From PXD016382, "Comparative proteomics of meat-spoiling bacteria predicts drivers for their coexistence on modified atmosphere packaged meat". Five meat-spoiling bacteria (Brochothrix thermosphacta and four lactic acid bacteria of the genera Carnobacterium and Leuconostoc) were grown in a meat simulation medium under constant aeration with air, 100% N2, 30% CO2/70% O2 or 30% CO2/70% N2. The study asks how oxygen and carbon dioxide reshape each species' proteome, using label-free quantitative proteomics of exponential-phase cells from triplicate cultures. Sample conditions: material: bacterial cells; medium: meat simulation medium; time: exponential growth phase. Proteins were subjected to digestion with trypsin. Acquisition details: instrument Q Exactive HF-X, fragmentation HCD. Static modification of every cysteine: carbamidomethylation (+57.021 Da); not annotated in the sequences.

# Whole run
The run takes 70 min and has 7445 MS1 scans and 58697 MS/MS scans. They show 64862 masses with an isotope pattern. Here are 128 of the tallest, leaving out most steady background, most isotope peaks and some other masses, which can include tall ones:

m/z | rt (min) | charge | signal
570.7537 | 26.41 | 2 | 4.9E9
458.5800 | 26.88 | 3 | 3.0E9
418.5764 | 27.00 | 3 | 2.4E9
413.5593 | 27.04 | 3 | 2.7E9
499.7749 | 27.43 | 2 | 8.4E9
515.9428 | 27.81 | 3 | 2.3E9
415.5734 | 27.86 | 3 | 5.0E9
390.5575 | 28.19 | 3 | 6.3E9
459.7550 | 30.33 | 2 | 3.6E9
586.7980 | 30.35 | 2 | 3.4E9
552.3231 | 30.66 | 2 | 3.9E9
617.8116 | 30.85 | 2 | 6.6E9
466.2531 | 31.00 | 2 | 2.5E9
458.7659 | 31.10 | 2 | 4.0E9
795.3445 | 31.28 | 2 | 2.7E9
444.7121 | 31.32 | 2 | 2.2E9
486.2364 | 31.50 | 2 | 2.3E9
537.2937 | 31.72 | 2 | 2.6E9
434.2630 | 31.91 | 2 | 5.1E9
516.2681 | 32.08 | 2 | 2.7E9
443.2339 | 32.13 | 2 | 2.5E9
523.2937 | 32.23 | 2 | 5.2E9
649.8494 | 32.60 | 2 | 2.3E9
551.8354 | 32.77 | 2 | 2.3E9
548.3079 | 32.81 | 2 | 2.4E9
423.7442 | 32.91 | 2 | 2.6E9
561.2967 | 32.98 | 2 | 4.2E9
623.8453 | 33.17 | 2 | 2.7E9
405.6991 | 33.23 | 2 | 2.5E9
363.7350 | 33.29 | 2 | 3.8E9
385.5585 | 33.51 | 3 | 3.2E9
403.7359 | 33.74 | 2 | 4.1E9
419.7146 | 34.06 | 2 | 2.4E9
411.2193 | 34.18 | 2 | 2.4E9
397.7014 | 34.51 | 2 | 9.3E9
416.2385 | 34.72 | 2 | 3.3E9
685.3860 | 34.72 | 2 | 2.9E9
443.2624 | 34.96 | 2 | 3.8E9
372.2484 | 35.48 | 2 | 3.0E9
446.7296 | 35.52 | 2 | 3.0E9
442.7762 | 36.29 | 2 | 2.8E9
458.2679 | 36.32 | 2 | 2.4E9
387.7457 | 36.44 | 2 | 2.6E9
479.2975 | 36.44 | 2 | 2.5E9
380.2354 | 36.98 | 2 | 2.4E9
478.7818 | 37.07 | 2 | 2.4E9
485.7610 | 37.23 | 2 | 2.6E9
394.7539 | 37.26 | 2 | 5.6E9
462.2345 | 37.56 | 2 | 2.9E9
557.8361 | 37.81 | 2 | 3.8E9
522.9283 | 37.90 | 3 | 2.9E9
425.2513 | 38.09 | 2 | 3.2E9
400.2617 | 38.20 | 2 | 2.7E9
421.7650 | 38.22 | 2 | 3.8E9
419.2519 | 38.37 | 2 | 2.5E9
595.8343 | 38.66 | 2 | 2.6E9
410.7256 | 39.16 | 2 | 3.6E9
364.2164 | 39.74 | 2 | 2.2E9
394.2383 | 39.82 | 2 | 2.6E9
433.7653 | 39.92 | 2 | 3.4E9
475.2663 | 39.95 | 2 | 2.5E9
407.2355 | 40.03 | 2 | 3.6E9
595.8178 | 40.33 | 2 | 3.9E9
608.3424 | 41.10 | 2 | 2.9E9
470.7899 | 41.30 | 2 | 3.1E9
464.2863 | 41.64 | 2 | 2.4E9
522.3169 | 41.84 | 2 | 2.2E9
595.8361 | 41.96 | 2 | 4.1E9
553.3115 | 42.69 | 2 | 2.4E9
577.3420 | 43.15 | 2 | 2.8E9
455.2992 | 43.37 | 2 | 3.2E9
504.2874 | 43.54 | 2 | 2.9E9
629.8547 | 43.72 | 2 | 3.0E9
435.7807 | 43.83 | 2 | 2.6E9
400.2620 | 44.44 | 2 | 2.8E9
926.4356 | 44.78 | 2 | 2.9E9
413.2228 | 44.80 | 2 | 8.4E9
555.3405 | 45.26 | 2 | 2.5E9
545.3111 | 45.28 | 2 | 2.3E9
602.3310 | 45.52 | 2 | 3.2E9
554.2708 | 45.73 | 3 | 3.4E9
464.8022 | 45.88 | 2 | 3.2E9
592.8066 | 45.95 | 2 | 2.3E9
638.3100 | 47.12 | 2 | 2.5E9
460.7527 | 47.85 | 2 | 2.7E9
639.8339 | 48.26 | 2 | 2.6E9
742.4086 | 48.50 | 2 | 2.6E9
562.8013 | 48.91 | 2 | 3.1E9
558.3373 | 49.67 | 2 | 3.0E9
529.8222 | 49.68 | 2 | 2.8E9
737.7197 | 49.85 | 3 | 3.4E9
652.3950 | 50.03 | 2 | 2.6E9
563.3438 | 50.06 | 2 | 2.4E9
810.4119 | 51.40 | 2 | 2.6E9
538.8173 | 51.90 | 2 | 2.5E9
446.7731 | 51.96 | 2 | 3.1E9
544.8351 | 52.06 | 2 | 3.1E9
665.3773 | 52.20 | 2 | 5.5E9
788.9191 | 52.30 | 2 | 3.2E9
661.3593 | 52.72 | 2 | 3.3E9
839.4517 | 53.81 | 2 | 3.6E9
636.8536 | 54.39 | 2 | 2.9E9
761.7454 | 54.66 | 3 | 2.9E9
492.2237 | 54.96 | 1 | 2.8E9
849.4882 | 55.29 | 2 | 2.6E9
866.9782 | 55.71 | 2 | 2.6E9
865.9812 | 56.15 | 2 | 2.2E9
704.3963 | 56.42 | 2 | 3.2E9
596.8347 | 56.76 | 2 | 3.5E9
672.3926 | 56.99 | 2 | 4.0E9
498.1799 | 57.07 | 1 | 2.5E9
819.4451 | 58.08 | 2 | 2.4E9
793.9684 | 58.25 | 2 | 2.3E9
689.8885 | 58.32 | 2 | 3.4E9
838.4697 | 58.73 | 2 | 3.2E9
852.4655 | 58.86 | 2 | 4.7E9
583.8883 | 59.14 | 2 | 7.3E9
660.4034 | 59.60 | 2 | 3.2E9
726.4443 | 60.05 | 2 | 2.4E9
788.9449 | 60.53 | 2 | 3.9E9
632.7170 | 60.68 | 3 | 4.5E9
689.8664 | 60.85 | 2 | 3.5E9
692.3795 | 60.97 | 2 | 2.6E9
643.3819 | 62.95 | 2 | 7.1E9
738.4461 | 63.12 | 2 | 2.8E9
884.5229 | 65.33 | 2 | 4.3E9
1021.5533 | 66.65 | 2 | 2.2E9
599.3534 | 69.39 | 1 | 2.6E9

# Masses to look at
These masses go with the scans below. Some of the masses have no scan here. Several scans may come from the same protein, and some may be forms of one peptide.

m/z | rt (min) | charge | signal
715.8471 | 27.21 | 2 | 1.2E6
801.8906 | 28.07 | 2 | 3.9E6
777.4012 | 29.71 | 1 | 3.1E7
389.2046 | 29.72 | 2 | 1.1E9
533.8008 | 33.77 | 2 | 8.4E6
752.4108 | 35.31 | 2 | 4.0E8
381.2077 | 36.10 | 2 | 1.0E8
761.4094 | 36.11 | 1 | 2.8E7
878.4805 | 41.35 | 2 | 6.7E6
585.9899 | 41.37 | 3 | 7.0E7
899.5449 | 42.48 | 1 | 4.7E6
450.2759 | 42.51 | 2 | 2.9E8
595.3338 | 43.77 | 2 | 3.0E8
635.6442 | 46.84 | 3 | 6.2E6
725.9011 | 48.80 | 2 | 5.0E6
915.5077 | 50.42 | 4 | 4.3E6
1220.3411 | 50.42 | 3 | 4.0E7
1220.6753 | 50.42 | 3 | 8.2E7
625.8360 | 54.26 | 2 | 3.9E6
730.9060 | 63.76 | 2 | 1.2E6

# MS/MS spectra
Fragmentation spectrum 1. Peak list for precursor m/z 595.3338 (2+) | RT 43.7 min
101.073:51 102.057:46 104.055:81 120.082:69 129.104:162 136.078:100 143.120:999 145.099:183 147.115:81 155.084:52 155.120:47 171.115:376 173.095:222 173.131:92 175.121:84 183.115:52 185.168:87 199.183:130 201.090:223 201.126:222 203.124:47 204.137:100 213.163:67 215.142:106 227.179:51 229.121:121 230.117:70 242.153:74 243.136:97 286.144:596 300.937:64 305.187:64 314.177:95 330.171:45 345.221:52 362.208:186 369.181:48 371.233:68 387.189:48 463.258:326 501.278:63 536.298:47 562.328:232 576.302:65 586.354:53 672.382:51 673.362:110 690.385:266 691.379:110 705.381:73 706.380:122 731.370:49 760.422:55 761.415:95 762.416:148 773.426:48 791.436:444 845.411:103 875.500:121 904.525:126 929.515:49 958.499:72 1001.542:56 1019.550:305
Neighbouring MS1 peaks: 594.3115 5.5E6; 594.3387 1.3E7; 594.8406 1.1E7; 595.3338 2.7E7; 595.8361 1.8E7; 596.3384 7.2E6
Matched peaks:
y1 +K 147.115
y2 +G 204.137
y3 +T 305.187
y4 +G 362.208
y5 +T 463.258
y6 +V 562.328
y7 +Q 690.385
y8 +T 791.436
y9 +L 904.525
y10 +D 1019.550
b2 +GI 171.115
b3 +D 286.144
y1-H2O 129.104
y7-H2O 672.382
y7-NH3 673.362
y8-H2O 773.426
y10-H2O 1001.542
y10-H2O++ 501.278
a2 143.120
int VT-CO 173.131
int VT-H2O 183.115
int VT 201.126
int LT 215.142
int ID 229.121
int TQ 230.117
int DLT 330.171
imm. Q 101.073
Top candidate: GIDLTQVTGTGK
How sure: 99%
Other contenders: none
Protein: Dihydrolipoamide acetyltransferase component of pyruvate dehydrogenase complex (CNY62_01960, A0A1D2L7B2)

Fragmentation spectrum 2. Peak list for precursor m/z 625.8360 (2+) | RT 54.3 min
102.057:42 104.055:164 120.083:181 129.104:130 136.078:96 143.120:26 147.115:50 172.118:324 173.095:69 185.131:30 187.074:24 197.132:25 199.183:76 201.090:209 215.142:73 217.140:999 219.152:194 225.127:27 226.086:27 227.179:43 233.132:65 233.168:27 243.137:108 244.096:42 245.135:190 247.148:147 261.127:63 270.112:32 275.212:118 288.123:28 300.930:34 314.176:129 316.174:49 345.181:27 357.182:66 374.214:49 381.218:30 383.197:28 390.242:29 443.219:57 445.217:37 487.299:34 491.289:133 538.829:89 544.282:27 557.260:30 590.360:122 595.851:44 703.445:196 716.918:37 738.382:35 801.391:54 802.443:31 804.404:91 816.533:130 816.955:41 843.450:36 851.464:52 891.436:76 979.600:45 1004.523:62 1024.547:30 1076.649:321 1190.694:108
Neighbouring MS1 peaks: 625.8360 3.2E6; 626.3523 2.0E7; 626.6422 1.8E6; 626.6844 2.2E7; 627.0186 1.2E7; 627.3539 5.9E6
Matched peaks:
y1 +K 147.115
y3 +FS 381.218
y4 +Y 544.282
y6 +PY 804.404
y7 +S 891.436
y8 +L 1004.523
b2 +VF 247.148
y1-H2O 129.104
a2 219.152
imm. F 120.083
imm. Y 136.078
Top candidate: VFLSPYYFSK
How sure: 99%
Other contenders: none
Protein: Putative transcriptional regulator, AraC family (BTBSAS_130043, A0A2X0QG93)

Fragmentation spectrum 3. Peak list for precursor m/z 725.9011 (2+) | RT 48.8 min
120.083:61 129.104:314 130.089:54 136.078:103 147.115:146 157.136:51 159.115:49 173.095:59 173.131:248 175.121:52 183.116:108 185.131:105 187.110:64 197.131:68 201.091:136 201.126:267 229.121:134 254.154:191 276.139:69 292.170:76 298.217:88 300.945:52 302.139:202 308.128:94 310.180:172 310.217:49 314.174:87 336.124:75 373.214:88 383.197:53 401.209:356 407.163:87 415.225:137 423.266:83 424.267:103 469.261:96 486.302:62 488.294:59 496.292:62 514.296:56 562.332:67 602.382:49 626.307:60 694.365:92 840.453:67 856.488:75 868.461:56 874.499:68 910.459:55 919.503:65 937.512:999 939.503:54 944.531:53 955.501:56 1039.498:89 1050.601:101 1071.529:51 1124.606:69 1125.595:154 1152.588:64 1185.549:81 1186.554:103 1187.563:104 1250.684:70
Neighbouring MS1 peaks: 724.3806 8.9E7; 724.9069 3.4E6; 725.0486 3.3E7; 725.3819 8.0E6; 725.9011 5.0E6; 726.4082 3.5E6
Matched peaks:
y1 +K 147.115
y8 840.453
y9 +P 937.512
y9++ 469.261
y10 +I 1050.601
y12 +AE 1250.684
b2 +VT 201.126
b4 +AE 401.209
b5 +I 514.296
y1-H2O 129.104
y1-NH3 130.089
y9-H2O 919.503
b2-H2O 183.116
b3-H2O 254.154
b4-H2O 383.197
b5-H2O 496.292
a2 173.131
a4 373.214
a5 486.302
int TA 173.095
int AE 201.091
int TAE 302.139
int AEI 314.174
int TAEI 415.225
imm. F 120.083
Top candidate: VTAEIPSSFTGTIK
How sure: 90%
Other contenders: none
Protein: Dihydrolipoamide acetyltransferase component of pyruvate dehydrogenase complex (CNY62_01960, A0A1D2L7B2)

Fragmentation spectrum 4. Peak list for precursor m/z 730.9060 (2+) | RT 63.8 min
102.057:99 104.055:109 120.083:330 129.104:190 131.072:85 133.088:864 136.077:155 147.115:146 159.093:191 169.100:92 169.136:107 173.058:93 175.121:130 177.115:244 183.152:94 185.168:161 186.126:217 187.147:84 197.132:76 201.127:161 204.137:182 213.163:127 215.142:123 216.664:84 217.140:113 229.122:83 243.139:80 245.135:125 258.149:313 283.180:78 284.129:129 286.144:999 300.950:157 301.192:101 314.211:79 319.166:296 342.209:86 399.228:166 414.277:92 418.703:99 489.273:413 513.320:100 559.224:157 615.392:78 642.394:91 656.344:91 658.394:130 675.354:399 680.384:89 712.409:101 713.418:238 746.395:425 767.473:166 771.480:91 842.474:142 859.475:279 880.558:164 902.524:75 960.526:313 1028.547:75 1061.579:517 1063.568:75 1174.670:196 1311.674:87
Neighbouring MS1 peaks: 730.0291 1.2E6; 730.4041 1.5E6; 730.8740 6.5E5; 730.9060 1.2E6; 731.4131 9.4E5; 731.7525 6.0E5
Matched peaks:
y1 +R 175.121
y10 960.526
y11 +T 1061.579
y12 +L 1174.670
b3 +GID 286.144
b4 +L 399.228
a3 258.149
int IDL 342.209
Top candidate: GIDLTQVTGTGKGGR selected as M+1
How sure: 40%
Other contenders: none
Protein: Dihydrolipoamide acetyltransferase component of pyruvate dehydrogenase complex (CNY62_01960, A0A1D2L7B2), if the peptide is right

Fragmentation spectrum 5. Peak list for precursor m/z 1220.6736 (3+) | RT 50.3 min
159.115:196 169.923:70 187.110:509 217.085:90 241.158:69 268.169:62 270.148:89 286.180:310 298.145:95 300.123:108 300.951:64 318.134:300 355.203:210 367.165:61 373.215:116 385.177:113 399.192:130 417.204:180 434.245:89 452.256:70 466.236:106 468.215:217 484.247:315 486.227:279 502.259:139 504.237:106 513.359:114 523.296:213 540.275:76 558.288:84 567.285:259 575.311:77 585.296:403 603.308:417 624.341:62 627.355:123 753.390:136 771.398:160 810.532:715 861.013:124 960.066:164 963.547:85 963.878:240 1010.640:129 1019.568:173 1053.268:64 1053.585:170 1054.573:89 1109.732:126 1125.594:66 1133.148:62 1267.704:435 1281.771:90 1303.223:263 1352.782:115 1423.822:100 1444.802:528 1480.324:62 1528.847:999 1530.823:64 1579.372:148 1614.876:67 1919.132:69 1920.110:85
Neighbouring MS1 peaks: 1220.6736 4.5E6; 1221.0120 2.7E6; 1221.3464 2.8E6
Matched peaks:
y4 513.359
y7 +PVT 810.532
y9 +TV 1010.640
y10 +V 1109.732
y12 +GD 1281.771
y13 +A 1352.782
y14 +A 1423.822
y17++ +PTV 861.013
y19 +PT 1919.132
y19++ 960.066
y23++ 1133.148
y26++ +PTA 1267.704
y27++ +A 1303.223
y30++ +PSV 1444.802
y31++ +A 1480.324
y32++ +P 1528.847
y33++ +T 1579.372
b2 +SV 187.110
b3 +V 286.180
b4 +S 373.215
b5 +E 502.259
b6 +T 603.308
b8 +PA 771.398
b11 +PSV 1054.573
b12 +A 1125.594
b3-H2O 268.169
b4-H2O 355.203
b5-H2O 484.247
b6-H2O 585.296
b8-H2O 753.390
a2 159.115
a6 575.311
int SE 217.085
int TPA 270.148
int SET-H2O 300.123
int SET 318.134
int ETPA 399.192
int VSET 417.204
int PAPSV 452.256
int PAPSVA 523.296
Top candidate: SVVSETPAPSVAPTASASTPTPTVAAGDVTVPVTPIRK selected as M+1
How sure: 90%
Other contenders: none
Protein: Dihydrolipoamide acetyltransferase component of pyruvate dehydrogenase complex (CNY62_01960, A0A1D2L7B2)

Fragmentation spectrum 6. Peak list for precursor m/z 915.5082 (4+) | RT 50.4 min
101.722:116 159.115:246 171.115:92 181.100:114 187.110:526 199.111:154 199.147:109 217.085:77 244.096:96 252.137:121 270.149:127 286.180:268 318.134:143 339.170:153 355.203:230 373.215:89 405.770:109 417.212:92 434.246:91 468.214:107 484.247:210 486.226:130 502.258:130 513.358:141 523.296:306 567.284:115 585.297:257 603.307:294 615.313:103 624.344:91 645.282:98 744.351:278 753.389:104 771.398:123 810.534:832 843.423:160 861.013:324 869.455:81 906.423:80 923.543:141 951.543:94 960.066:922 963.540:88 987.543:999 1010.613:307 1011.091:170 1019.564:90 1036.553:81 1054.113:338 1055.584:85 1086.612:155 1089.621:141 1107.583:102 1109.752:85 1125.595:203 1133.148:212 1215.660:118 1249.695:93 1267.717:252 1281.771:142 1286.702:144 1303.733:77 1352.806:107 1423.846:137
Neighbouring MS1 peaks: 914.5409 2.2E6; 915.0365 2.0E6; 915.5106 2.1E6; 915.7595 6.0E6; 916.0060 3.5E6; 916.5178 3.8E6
Matched peaks:
y4 513.358
y7 +PVT 810.534
y7++ 405.770
y12 1281.771
y13 +A 1352.806
y14 +A 1423.846
y17++ +PTV 861.013
y19++ +PT 960.066
y21++ +ST 1054.113
y22++ +A 1089.621
y23++ +S 1133.148
y26++ +PTA 1267.717
y30+++ 963.540
b2 +SV 187.110
b3 +V 286.180
b4 +S 373.215
b5 +E 502.258
b6 +T 603.307
b8 +PA 771.398
b12 1125.595
b4-H2O 355.203
b5-H2O 484.247
b6-H2O 585.297
b8-H2O 753.389
b11-H2O 1036.553
b12-H2O 1107.583
a2 159.115
int VA 171.115
int TP-H2O 181.100
int TP 199.111
int SE 217.085
int AGD 244.096
int TPA-H2O 252.137
int TPA 270.149
int SET 318.134
int PAPSVA 523.296
Top candidate: SVVSETPAPSVAPTASASTPTPTVAAGDVTVPVTPIRK
How sure: 90%
Other contenders: none
Protein: Dihydrolipoamide acetyltransferase component of pyruvate dehydrogenase complex (CNY62_01960, A0A1D2L7B2)
Probably co-isolated: VVESEAEVPLAM(+15.99)AEALR/2 at m/z 915.48, with b2 199.147, b7 744.351, b8 843.423, y9 987.543, y10 1086.612, y11 1215.660, y12 1286.702

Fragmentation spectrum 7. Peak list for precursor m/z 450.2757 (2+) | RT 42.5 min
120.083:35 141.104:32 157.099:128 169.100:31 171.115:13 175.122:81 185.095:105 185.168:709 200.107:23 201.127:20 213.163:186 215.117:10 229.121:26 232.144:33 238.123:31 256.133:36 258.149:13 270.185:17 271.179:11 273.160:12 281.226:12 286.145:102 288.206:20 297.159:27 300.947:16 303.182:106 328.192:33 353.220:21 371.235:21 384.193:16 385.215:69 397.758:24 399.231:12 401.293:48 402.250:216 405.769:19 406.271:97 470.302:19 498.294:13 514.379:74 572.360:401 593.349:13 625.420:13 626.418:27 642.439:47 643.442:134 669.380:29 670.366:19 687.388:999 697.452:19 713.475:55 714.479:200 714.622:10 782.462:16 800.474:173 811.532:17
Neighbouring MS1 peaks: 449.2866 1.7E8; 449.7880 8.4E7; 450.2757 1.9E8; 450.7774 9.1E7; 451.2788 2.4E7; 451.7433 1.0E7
Matched peaks:
y1 +R 175.122
y2 +G 232.144
y3 +A 303.182
y4 +V 402.250
y6 +GL 572.360
y7 +D 687.388
y8 +L 800.474
b2 +VL 213.163
b3 +D 328.192
b4 +G 385.215
b5 +L 498.294
y2-NH3 215.117
y7-H2O 669.380
y7-NH3 670.366
y8-H2O 782.462
a2 185.168
a5 470.302
int GL 171.115
int LD-CO 201.127
int LD 229.121
int GLV 270.185
int LDG 286.145
int LDGL 399.231
Top candidate: VLDGLVAGR
How sure: 99%
Other contenders: none
Protein: Dihydrolipoamide acetyltransferase component of pyruvate dehydrogenase complex (CNY62_01960, A0A1D2L7B2)
Probably co-isolated: SPAQIILR/2 at m/z 449.29, with b2 185.095, b3 256.133, y2 288.206, b4 384.193, y3 401.293, y4 514.379, y5 642.439, y6 713.475

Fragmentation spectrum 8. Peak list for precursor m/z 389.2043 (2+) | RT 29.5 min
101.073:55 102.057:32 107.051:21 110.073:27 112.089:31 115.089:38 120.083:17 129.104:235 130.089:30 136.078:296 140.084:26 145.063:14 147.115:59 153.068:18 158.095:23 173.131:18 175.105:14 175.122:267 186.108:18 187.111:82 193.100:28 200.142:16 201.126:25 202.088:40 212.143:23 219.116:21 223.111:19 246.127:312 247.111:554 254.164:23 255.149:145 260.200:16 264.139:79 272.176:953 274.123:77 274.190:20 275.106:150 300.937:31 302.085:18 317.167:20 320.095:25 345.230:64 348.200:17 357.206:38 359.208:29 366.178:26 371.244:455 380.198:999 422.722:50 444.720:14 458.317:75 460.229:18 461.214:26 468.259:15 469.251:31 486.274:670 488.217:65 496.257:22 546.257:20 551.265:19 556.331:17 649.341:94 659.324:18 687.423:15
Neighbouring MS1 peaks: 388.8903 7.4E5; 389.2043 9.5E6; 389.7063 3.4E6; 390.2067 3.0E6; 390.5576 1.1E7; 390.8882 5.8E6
Matched peaks:
y1 +R 175.122
y2 +V 274.190
y3 +A 345.230
y4 +I 458.317
b3 +DGM(+15.99) 320.095
y1-NH3 158.095
b3-H2O 302.085
a2 145.063
parent-CH4SO++ 357.206
parent-H2O++ 380.198
imm. R-NH3 112.089
Top candidate: DGM(+15.99)IAVR
How sure: 95%
Other contenders: none
Protein: Dihydrolipoamide acetyltransferase component of pyruvate dehydrogenase complex (CNY62_01960, A0A1D2L7B2)

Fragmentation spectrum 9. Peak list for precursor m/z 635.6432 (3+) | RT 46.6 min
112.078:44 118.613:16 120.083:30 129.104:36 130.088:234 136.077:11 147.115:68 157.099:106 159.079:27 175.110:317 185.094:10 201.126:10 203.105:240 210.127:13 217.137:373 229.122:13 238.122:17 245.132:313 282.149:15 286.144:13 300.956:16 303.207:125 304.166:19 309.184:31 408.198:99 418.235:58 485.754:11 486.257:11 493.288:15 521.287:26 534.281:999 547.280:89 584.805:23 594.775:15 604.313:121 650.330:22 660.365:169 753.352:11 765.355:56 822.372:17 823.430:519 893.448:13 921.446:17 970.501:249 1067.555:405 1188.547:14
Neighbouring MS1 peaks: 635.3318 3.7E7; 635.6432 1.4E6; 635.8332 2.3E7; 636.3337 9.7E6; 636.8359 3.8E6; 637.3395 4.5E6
Matched peaks: none made
Top candidate: no peptide assigned

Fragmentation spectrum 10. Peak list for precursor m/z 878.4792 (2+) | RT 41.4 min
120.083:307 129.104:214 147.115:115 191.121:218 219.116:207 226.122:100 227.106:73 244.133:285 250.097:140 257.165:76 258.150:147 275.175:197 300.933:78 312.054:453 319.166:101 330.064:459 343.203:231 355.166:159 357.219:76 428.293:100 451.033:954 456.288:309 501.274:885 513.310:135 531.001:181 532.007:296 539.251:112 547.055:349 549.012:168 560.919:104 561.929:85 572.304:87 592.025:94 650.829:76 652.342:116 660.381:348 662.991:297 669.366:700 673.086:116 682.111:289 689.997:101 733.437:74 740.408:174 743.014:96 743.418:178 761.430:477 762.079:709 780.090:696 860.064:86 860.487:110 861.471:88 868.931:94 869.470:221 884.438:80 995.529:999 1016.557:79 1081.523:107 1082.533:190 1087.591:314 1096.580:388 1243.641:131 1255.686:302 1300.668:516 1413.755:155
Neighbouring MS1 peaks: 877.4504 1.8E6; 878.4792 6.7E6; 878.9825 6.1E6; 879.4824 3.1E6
Matched peaks:
y1 +K 147.115
y2 +Q 275.175
y4 +PE 501.274
y6 +PA 669.366
y7 +A 740.408
y10 +PSA 995.529
y11 +T 1096.580
y12 +F 1243.641
y13 +G 1300.668
y14 +L 1413.755
b2 +KD 244.133
b3 +V 343.203
b4 +L 456.288
b5 +G 513.310
b6 +F 660.381
b7 +T 761.430
b10 +PSA 1016.557
b11 +A 1087.591
b13 +PA 1255.686
y1-H2O 129.104
y2-H2O 257.165
y2-NH3 258.150
y6-NH3 652.342
b2-H2O 226.122
b2-NH3 227.106
b7-H2O 743.418
a4 428.293
a7 733.437
parent-H2O++ 869.470
int PEQ 355.166
imm. F 120.083
Top candidate: KDVLGFTPSAAPAPEQK
How sure: 99%
Other contenders: none
Protein: Dihydrolipoamide acetyltransferase component of pyruvate dehydrogenase complex (CNY62_01960, A0A1D2L7B2)

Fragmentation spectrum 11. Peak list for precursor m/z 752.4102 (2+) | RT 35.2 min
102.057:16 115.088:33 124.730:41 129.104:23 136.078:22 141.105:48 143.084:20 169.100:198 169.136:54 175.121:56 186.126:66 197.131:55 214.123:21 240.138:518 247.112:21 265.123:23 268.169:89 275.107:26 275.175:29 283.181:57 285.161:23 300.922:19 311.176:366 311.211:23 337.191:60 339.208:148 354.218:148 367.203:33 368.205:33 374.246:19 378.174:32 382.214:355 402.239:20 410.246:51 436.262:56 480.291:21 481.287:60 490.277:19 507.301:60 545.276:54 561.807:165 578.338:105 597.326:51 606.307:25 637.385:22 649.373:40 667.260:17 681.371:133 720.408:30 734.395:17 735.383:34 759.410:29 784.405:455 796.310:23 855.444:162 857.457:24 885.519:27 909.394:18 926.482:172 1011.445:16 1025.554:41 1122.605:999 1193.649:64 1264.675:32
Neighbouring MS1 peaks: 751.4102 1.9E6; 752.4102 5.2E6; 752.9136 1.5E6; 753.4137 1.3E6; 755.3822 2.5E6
Matched peaks:
y1 +R 175.121
y5 545.276
y8 +PAA 784.405
y9 +A 855.444
y10 +A 926.482
y11 +V 1025.554
y12 +P 1122.605
y12++ 561.807
y13 +A 1193.649
y13++ 597.326
y14 +A 1264.675
y15++ +P 681.371
b2 +AA 143.084
b3 +P 240.138
b4 +A 311.176
b5 +A 382.214
b7 +PV 578.338
b8 +A 649.373
b9 +A 720.408
a2 115.088
a4 283.181
a5 354.218
int AP-CO 141.105
int AP 169.100
int PV-CO 169.136
int PV 197.131
int APV 268.169
int PAAP 337.191
int AAPV 339.208
int PAAPV 436.262
int PAAPVA 507.301
Top candidate: AAPAAPVAAPAAPTGDR
How sure: 99%
Other contenders: none
Protein: Dihydrolipoamide acetyltransferase component of pyruvate dehydrogenase complex (CNY62_01960, A0A1D2L7B2)

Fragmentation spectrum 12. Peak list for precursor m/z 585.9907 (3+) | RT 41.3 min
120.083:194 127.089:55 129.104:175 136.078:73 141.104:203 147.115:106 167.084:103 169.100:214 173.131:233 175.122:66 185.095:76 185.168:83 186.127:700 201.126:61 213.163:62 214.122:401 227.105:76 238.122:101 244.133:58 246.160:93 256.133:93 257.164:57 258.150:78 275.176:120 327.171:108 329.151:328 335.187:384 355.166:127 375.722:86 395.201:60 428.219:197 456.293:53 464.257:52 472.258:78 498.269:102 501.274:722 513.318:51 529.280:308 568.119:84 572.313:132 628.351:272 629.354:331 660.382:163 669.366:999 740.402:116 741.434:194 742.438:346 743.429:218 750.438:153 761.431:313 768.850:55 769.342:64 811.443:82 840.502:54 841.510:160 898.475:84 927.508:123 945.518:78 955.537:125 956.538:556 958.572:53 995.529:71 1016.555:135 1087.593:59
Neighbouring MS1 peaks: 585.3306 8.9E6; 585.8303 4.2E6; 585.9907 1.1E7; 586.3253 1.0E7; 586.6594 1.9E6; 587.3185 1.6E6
Same neutral mass as scan 10, in a different charge state and at about the same time. Shared peaks include scan 10's b10, b11, y1, y2, y4, y6, y7 and y10.
Matched peaks:
y1 +K 147.115
y2 +Q 275.176
y4 +PE 501.274
y5 +A 572.313
y6 +P 669.366
y6++ 335.187
y7 +A 740.402
y8 +A 811.443
y9 +S 898.475
y10 +P 995.529
y10++ 498.269
b2 +KD 244.133
b4 +VL 456.293
b6 +GF 660.382
b7 +T 761.431
b9 +PS 945.518
b10 +A 1016.555
b11 +A 1087.593
b13++ +PA 628.351
y1-H2O 129.104
y2-H2O 257.164
y2-NH3 258.150
b2-NH3 227.105
b9-H2O 927.508
b9-H2O++ 464.257
int PSA-H2O 238.122
int PSA 256.133
int PSAA 327.171
int PEQ 355.166
int PAPE 395.201
imm. F 120.083
Top candidate: KDVLGFTPSAAPAPEQK
How sure: 99%
Other contenders: none
Protein: Dihydrolipoamide acetyltransferase component of pyruvate dehydrogenase complex (CNY62_01960, A0A1D2L7B2)
Probably co-isolated: NVDVIVGPEAR/2 at m/z 584.83, with y1 175.122, b2 214.122, y2 246.160, b3 329.151, b4 428.219, y4 472.258, y5 529.280, y7 741.434, y8 840.502, y9 955.537

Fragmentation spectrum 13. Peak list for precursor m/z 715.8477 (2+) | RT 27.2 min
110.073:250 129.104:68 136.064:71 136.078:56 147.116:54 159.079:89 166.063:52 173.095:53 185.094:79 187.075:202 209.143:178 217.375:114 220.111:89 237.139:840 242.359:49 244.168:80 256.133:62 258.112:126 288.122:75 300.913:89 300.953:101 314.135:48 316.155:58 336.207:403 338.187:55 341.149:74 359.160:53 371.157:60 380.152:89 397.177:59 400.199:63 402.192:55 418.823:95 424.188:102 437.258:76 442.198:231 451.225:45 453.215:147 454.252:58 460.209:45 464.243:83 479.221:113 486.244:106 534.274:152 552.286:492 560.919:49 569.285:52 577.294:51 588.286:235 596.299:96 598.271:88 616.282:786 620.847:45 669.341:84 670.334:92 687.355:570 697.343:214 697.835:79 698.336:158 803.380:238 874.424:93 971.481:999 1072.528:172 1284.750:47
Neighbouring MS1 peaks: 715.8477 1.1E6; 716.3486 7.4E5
Matched peaks:
y1 +K 147.116
y5 577.294
y7 +PE 803.380
y7++ 402.192
y8 +A 874.424
y9 +P 971.481
y9++ 486.244
y10 +T 1072.528
b2 +GE 187.075
b3 +A 258.112
b4 +T 359.160
b5 +T 460.209
y1-H2O 129.104
b4-H2O 341.149
b5-H2O 442.198
a2 159.079
Top candidate: GEATTPAPEAETEK
How sure: 99%
Other contenders: none
Protein: Dihydrolipoamide acetyltransferase component of pyruvate dehydrogenase complex (CNY62_01960, A0A1D2L7B2)

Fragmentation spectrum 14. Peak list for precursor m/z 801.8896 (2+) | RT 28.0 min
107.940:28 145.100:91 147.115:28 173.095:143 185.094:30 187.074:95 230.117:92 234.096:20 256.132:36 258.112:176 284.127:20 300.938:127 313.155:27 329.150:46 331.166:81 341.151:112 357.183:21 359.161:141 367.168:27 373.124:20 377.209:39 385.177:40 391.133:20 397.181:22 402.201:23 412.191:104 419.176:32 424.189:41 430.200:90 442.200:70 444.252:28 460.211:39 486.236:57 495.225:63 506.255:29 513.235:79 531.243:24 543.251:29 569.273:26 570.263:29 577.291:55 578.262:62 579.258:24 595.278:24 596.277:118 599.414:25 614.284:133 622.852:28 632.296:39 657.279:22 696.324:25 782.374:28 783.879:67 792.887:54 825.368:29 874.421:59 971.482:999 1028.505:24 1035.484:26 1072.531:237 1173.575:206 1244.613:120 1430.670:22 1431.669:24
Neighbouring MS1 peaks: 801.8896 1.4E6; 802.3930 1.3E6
Compared with scan 13, this peptide measures about 172.08 Da heavier. Recurring here: that scan's y1, y5, y8, y9, y9++ and y10. Shifted by that mass: that scan's b2 to 359.161 (b4 here), b3 to 430.200 (b5 here), b4 to 531.243 (b6 here), b5 to 632.296 (b7 here).
Matched peaks:
y1 +K 147.115
y3 +TE 377.209
y4 +E 506.255
y5 +A 577.291
y8 +APE 874.421
y9 +P 971.482
y9++ 486.236
y10 +T 1072.531
y11 +T 1173.575
y12 +A 1244.613
y14 +GE 1430.670
b2 +TA 173.095
b3 +G 230.117
b4 +E 359.161
b5 +A 430.200
b6 +T 531.243
b7 +T 632.296
b4-H2O 341.151
b5-H2O 412.191
b6-H2O 513.235
b7-H2O 614.284
b9-H2O 782.374
a2 145.100
a4 331.166
a5 402.201
parent-H2O++ 792.887
int GE 187.074
int AGE 258.112
int AGEA 329.150
int PAPEAE 595.278
int PEAETE 657.279
y14 13C 1431.669
Top candidate: TAGEATTPAPEAETEK
How sure: 99%
Other contenders: none
Protein: Dihydrolipoamide acetyltransferase component of pyruvate dehydrogenase complex (CNY62_01960, A0A1D2L7B2)

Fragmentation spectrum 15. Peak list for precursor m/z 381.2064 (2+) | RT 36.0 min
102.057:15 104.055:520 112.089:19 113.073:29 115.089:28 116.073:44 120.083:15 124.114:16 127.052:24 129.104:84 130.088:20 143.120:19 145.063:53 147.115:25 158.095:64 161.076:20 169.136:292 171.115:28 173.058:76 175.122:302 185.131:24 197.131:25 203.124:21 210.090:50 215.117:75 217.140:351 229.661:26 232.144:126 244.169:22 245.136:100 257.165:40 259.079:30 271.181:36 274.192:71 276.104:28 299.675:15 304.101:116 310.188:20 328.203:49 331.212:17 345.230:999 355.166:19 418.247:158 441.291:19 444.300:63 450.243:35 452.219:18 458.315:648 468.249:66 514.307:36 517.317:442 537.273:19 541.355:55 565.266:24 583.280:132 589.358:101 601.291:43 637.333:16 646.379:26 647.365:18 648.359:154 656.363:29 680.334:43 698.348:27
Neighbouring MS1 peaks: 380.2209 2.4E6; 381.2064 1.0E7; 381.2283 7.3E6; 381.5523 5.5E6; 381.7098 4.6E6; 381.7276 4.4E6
Against scan 8, the neutral mass is about 16.00 Da lighter. The peaks in common include scan 8's y1, y2, y3 and y4. Shifted by that mass: that scan's b3 to 304.101.
Matched peaks:
y1 +R 175.122
y2 +V 274.192
y3 +A 345.230
y4 +I 458.315
y4++ 229.661
y5 +M 589.358
y6 +G 646.379
b2 +DG 173.058
b3 +M 304.101
y1-NH3 158.095
y2-NH3 257.165
y3-NH3 328.203
y4-NH3 441.291
a2 145.063
a3 276.104
int AV-CO 143.120
int AV 171.115
int IA 185.131
int MI-CO 217.140
int MI 245.136
imm. M 104.055
imm. R-NH3 112.089
Top candidate: DGMIAVR
How sure: 99%
Other contenders: none
Protein: Dihydrolipoamide acetyltransferase component of pyruvate dehydrogenase complex (CNY62_01960, A0A1D2L7B2)
Probably co-isolated: EDKLDPVIGR/3 at m/z 381.22, with y2 232.144, y4 444.300, y5 541.355, b5 601.291, b6 698.348

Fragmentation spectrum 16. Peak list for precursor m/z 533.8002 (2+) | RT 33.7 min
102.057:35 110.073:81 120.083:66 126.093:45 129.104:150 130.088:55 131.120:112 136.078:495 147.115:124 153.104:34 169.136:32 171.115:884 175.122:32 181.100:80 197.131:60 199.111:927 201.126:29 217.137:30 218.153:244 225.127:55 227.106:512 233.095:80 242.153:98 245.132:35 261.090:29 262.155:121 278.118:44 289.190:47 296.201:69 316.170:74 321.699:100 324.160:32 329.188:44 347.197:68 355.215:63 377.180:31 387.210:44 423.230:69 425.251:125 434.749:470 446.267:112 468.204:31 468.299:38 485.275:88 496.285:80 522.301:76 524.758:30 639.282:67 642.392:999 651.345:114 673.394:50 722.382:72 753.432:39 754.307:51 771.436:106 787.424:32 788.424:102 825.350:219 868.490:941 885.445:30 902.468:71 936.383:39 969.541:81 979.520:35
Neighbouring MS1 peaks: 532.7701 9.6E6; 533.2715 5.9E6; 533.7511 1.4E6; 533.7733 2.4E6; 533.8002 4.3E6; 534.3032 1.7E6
Matched peaks:
y1 +K 147.115
y2 +A 218.153
y3 +E 347.197
y4 +V 446.267
y6 +PV 642.392
y6++ 321.699
y7 +E 771.436
y8 +P 868.490
y8++ 434.749
y9 +T 969.541
y9++ 485.275
b2 +PT 199.111
y1-H2O 129.104
y1-NH3 130.088
y2-NH3 201.126
y3-H2O 329.188
y7-H2O 753.432
b2-H2O 181.100
b9-H2O 902.468
a2 171.115
int PV-CO 169.136
int PV 197.131
int PE 227.106
int PVV 296.201
int PEP 324.160
int PEPV 423.230
int PVVEA 496.285
int PEPVV 522.301
int PEPVVE 651.345
imm. E 102.057
Top candidate: PTPEPVVEAK
How sure: 99%
Other contenders: none
Protein: Dihydrolipoamide acetyltransferase component of pyruvate dehydrogenase complex (CNY62_01960, A0A1D2L7B2)

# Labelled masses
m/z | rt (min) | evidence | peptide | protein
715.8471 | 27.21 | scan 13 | GEATTPAPEAETEK | Dihydrolipoamide acetyltransferase component of pyruvate dehydrogenase complex (A0A1D2L7B2)
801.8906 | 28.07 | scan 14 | TAGEATTPAPEAETEK | Dihydrolipoamide acetyltransferase component of pyruvate dehydrogenase complex (A0A1D2L7B2)
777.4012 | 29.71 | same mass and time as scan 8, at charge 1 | DGM(+15.99)IAVR | Dihydrolipoamide acetyltransferase component of pyruvate dehydrogenase complex (A0A1D2L7B2)
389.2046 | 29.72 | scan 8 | DGM(+15.99)IAVR | Dihydrolipoamide acetyltransferase component of pyruvate dehydrogenase complex (A0A1D2L7B2)
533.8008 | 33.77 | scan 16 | PTPEPVVEAK | Dihydrolipoamide acetyltransferase component of pyruvate dehydrogenase complex (A0A1D2L7B2)
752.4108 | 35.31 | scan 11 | AAPAAPVAAPAAPTGDR | Dihydrolipoamide acetyltransferase component of pyruvate dehydrogenase complex (A0A1D2L7B2)
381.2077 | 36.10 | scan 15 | DGMIAVR | Dihydrolipoamide acetyltransferase component of pyruvate dehydrogenase complex (A0A1D2L7B2)
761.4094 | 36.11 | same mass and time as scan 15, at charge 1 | DGMIAVR | Dihydrolipoamide acetyltransferase component of pyruvate dehydrogenase complex (A0A1D2L7B2)
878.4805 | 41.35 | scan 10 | KDVLGFTPSAAPAPEQK | Dihydrolipoamide acetyltransferase component of pyruvate dehydrogenase complex (A0A1D2L7B2)
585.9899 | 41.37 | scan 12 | KDVLGFTPSAAPAPEQK | Dihydrolipoamide acetyltransferase component of pyruvate dehydrogenase complex (A0A1D2L7B2)
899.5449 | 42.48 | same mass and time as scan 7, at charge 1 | VLDGLVAGR | Dihydrolipoamide acetyltransferase component of pyruvate dehydrogenase complex (A0A1D2L7B2)
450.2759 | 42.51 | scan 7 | VLDGLVAGR | Dihydrolipoamide acetyltransferase component of pyruvate dehydrogenase complex (A0A1D2L7B2)
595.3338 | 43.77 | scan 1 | GIDLTQVTGTGK | Dihydrolipoamide acetyltransferase component of pyruvate dehydrogenase complex (A0A1D2L7B2)
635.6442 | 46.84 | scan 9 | unknown | -
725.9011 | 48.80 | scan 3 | VTAEIPSSFTGTIK | Dihydrolipoamide acetyltransferase component of pyruvate dehydrogenase complex (A0A1D2L7B2)
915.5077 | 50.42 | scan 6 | SVVSETPAPSVAPTASASTPTPTVAAGDVTVPVTPIRK | Dihydrolipoamide acetyltransferase component of pyruvate dehydrogenase complex (A0A1D2L7B2)
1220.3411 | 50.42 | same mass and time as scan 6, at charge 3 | SVVSETPAPSVAPTASASTPTPTVAAGDVTVPVTPIRK | Dihydrolipoamide acetyltransferase component of pyruvate dehydrogenase complex (A0A1D2L7B2)
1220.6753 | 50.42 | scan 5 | SVVSETPAPSVAPTASASTPTPTVAAGDVTVPVTPIRK selected as M+1 | Dihydrolipoamide acetyltransferase component of pyruvate dehydrogenase complex (A0A1D2L7B2)
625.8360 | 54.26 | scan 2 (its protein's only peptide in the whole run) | VFLSPYYFSK | Putative transcriptional regulator, AraC family (A0A2X0QG93) (rests on one peptide)
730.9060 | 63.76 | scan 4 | GIDLTQVTGTGKGGR selected as M+1 (only a guess) | Dihydrolipoamide acetyltransferase component of pyruvate dehydrogenase complex (A0A1D2L7B2), if the peptide is right

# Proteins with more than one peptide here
- Scans 1, 3, 5, 6, 7, 8, 10, 11, 12, 13, 14, 15 and 16: 10 peptides of Dihydrolipoamide acetyltransferase component of pyruvate dehydrogenase complex (CNY62_01960, A0A1D2L7B2). These scans cover residues 45-58, 79-94, 97-123, 138-149, 156-210, 383-389 and 402-410 of its 430 residues. Scan 4 may belong here too.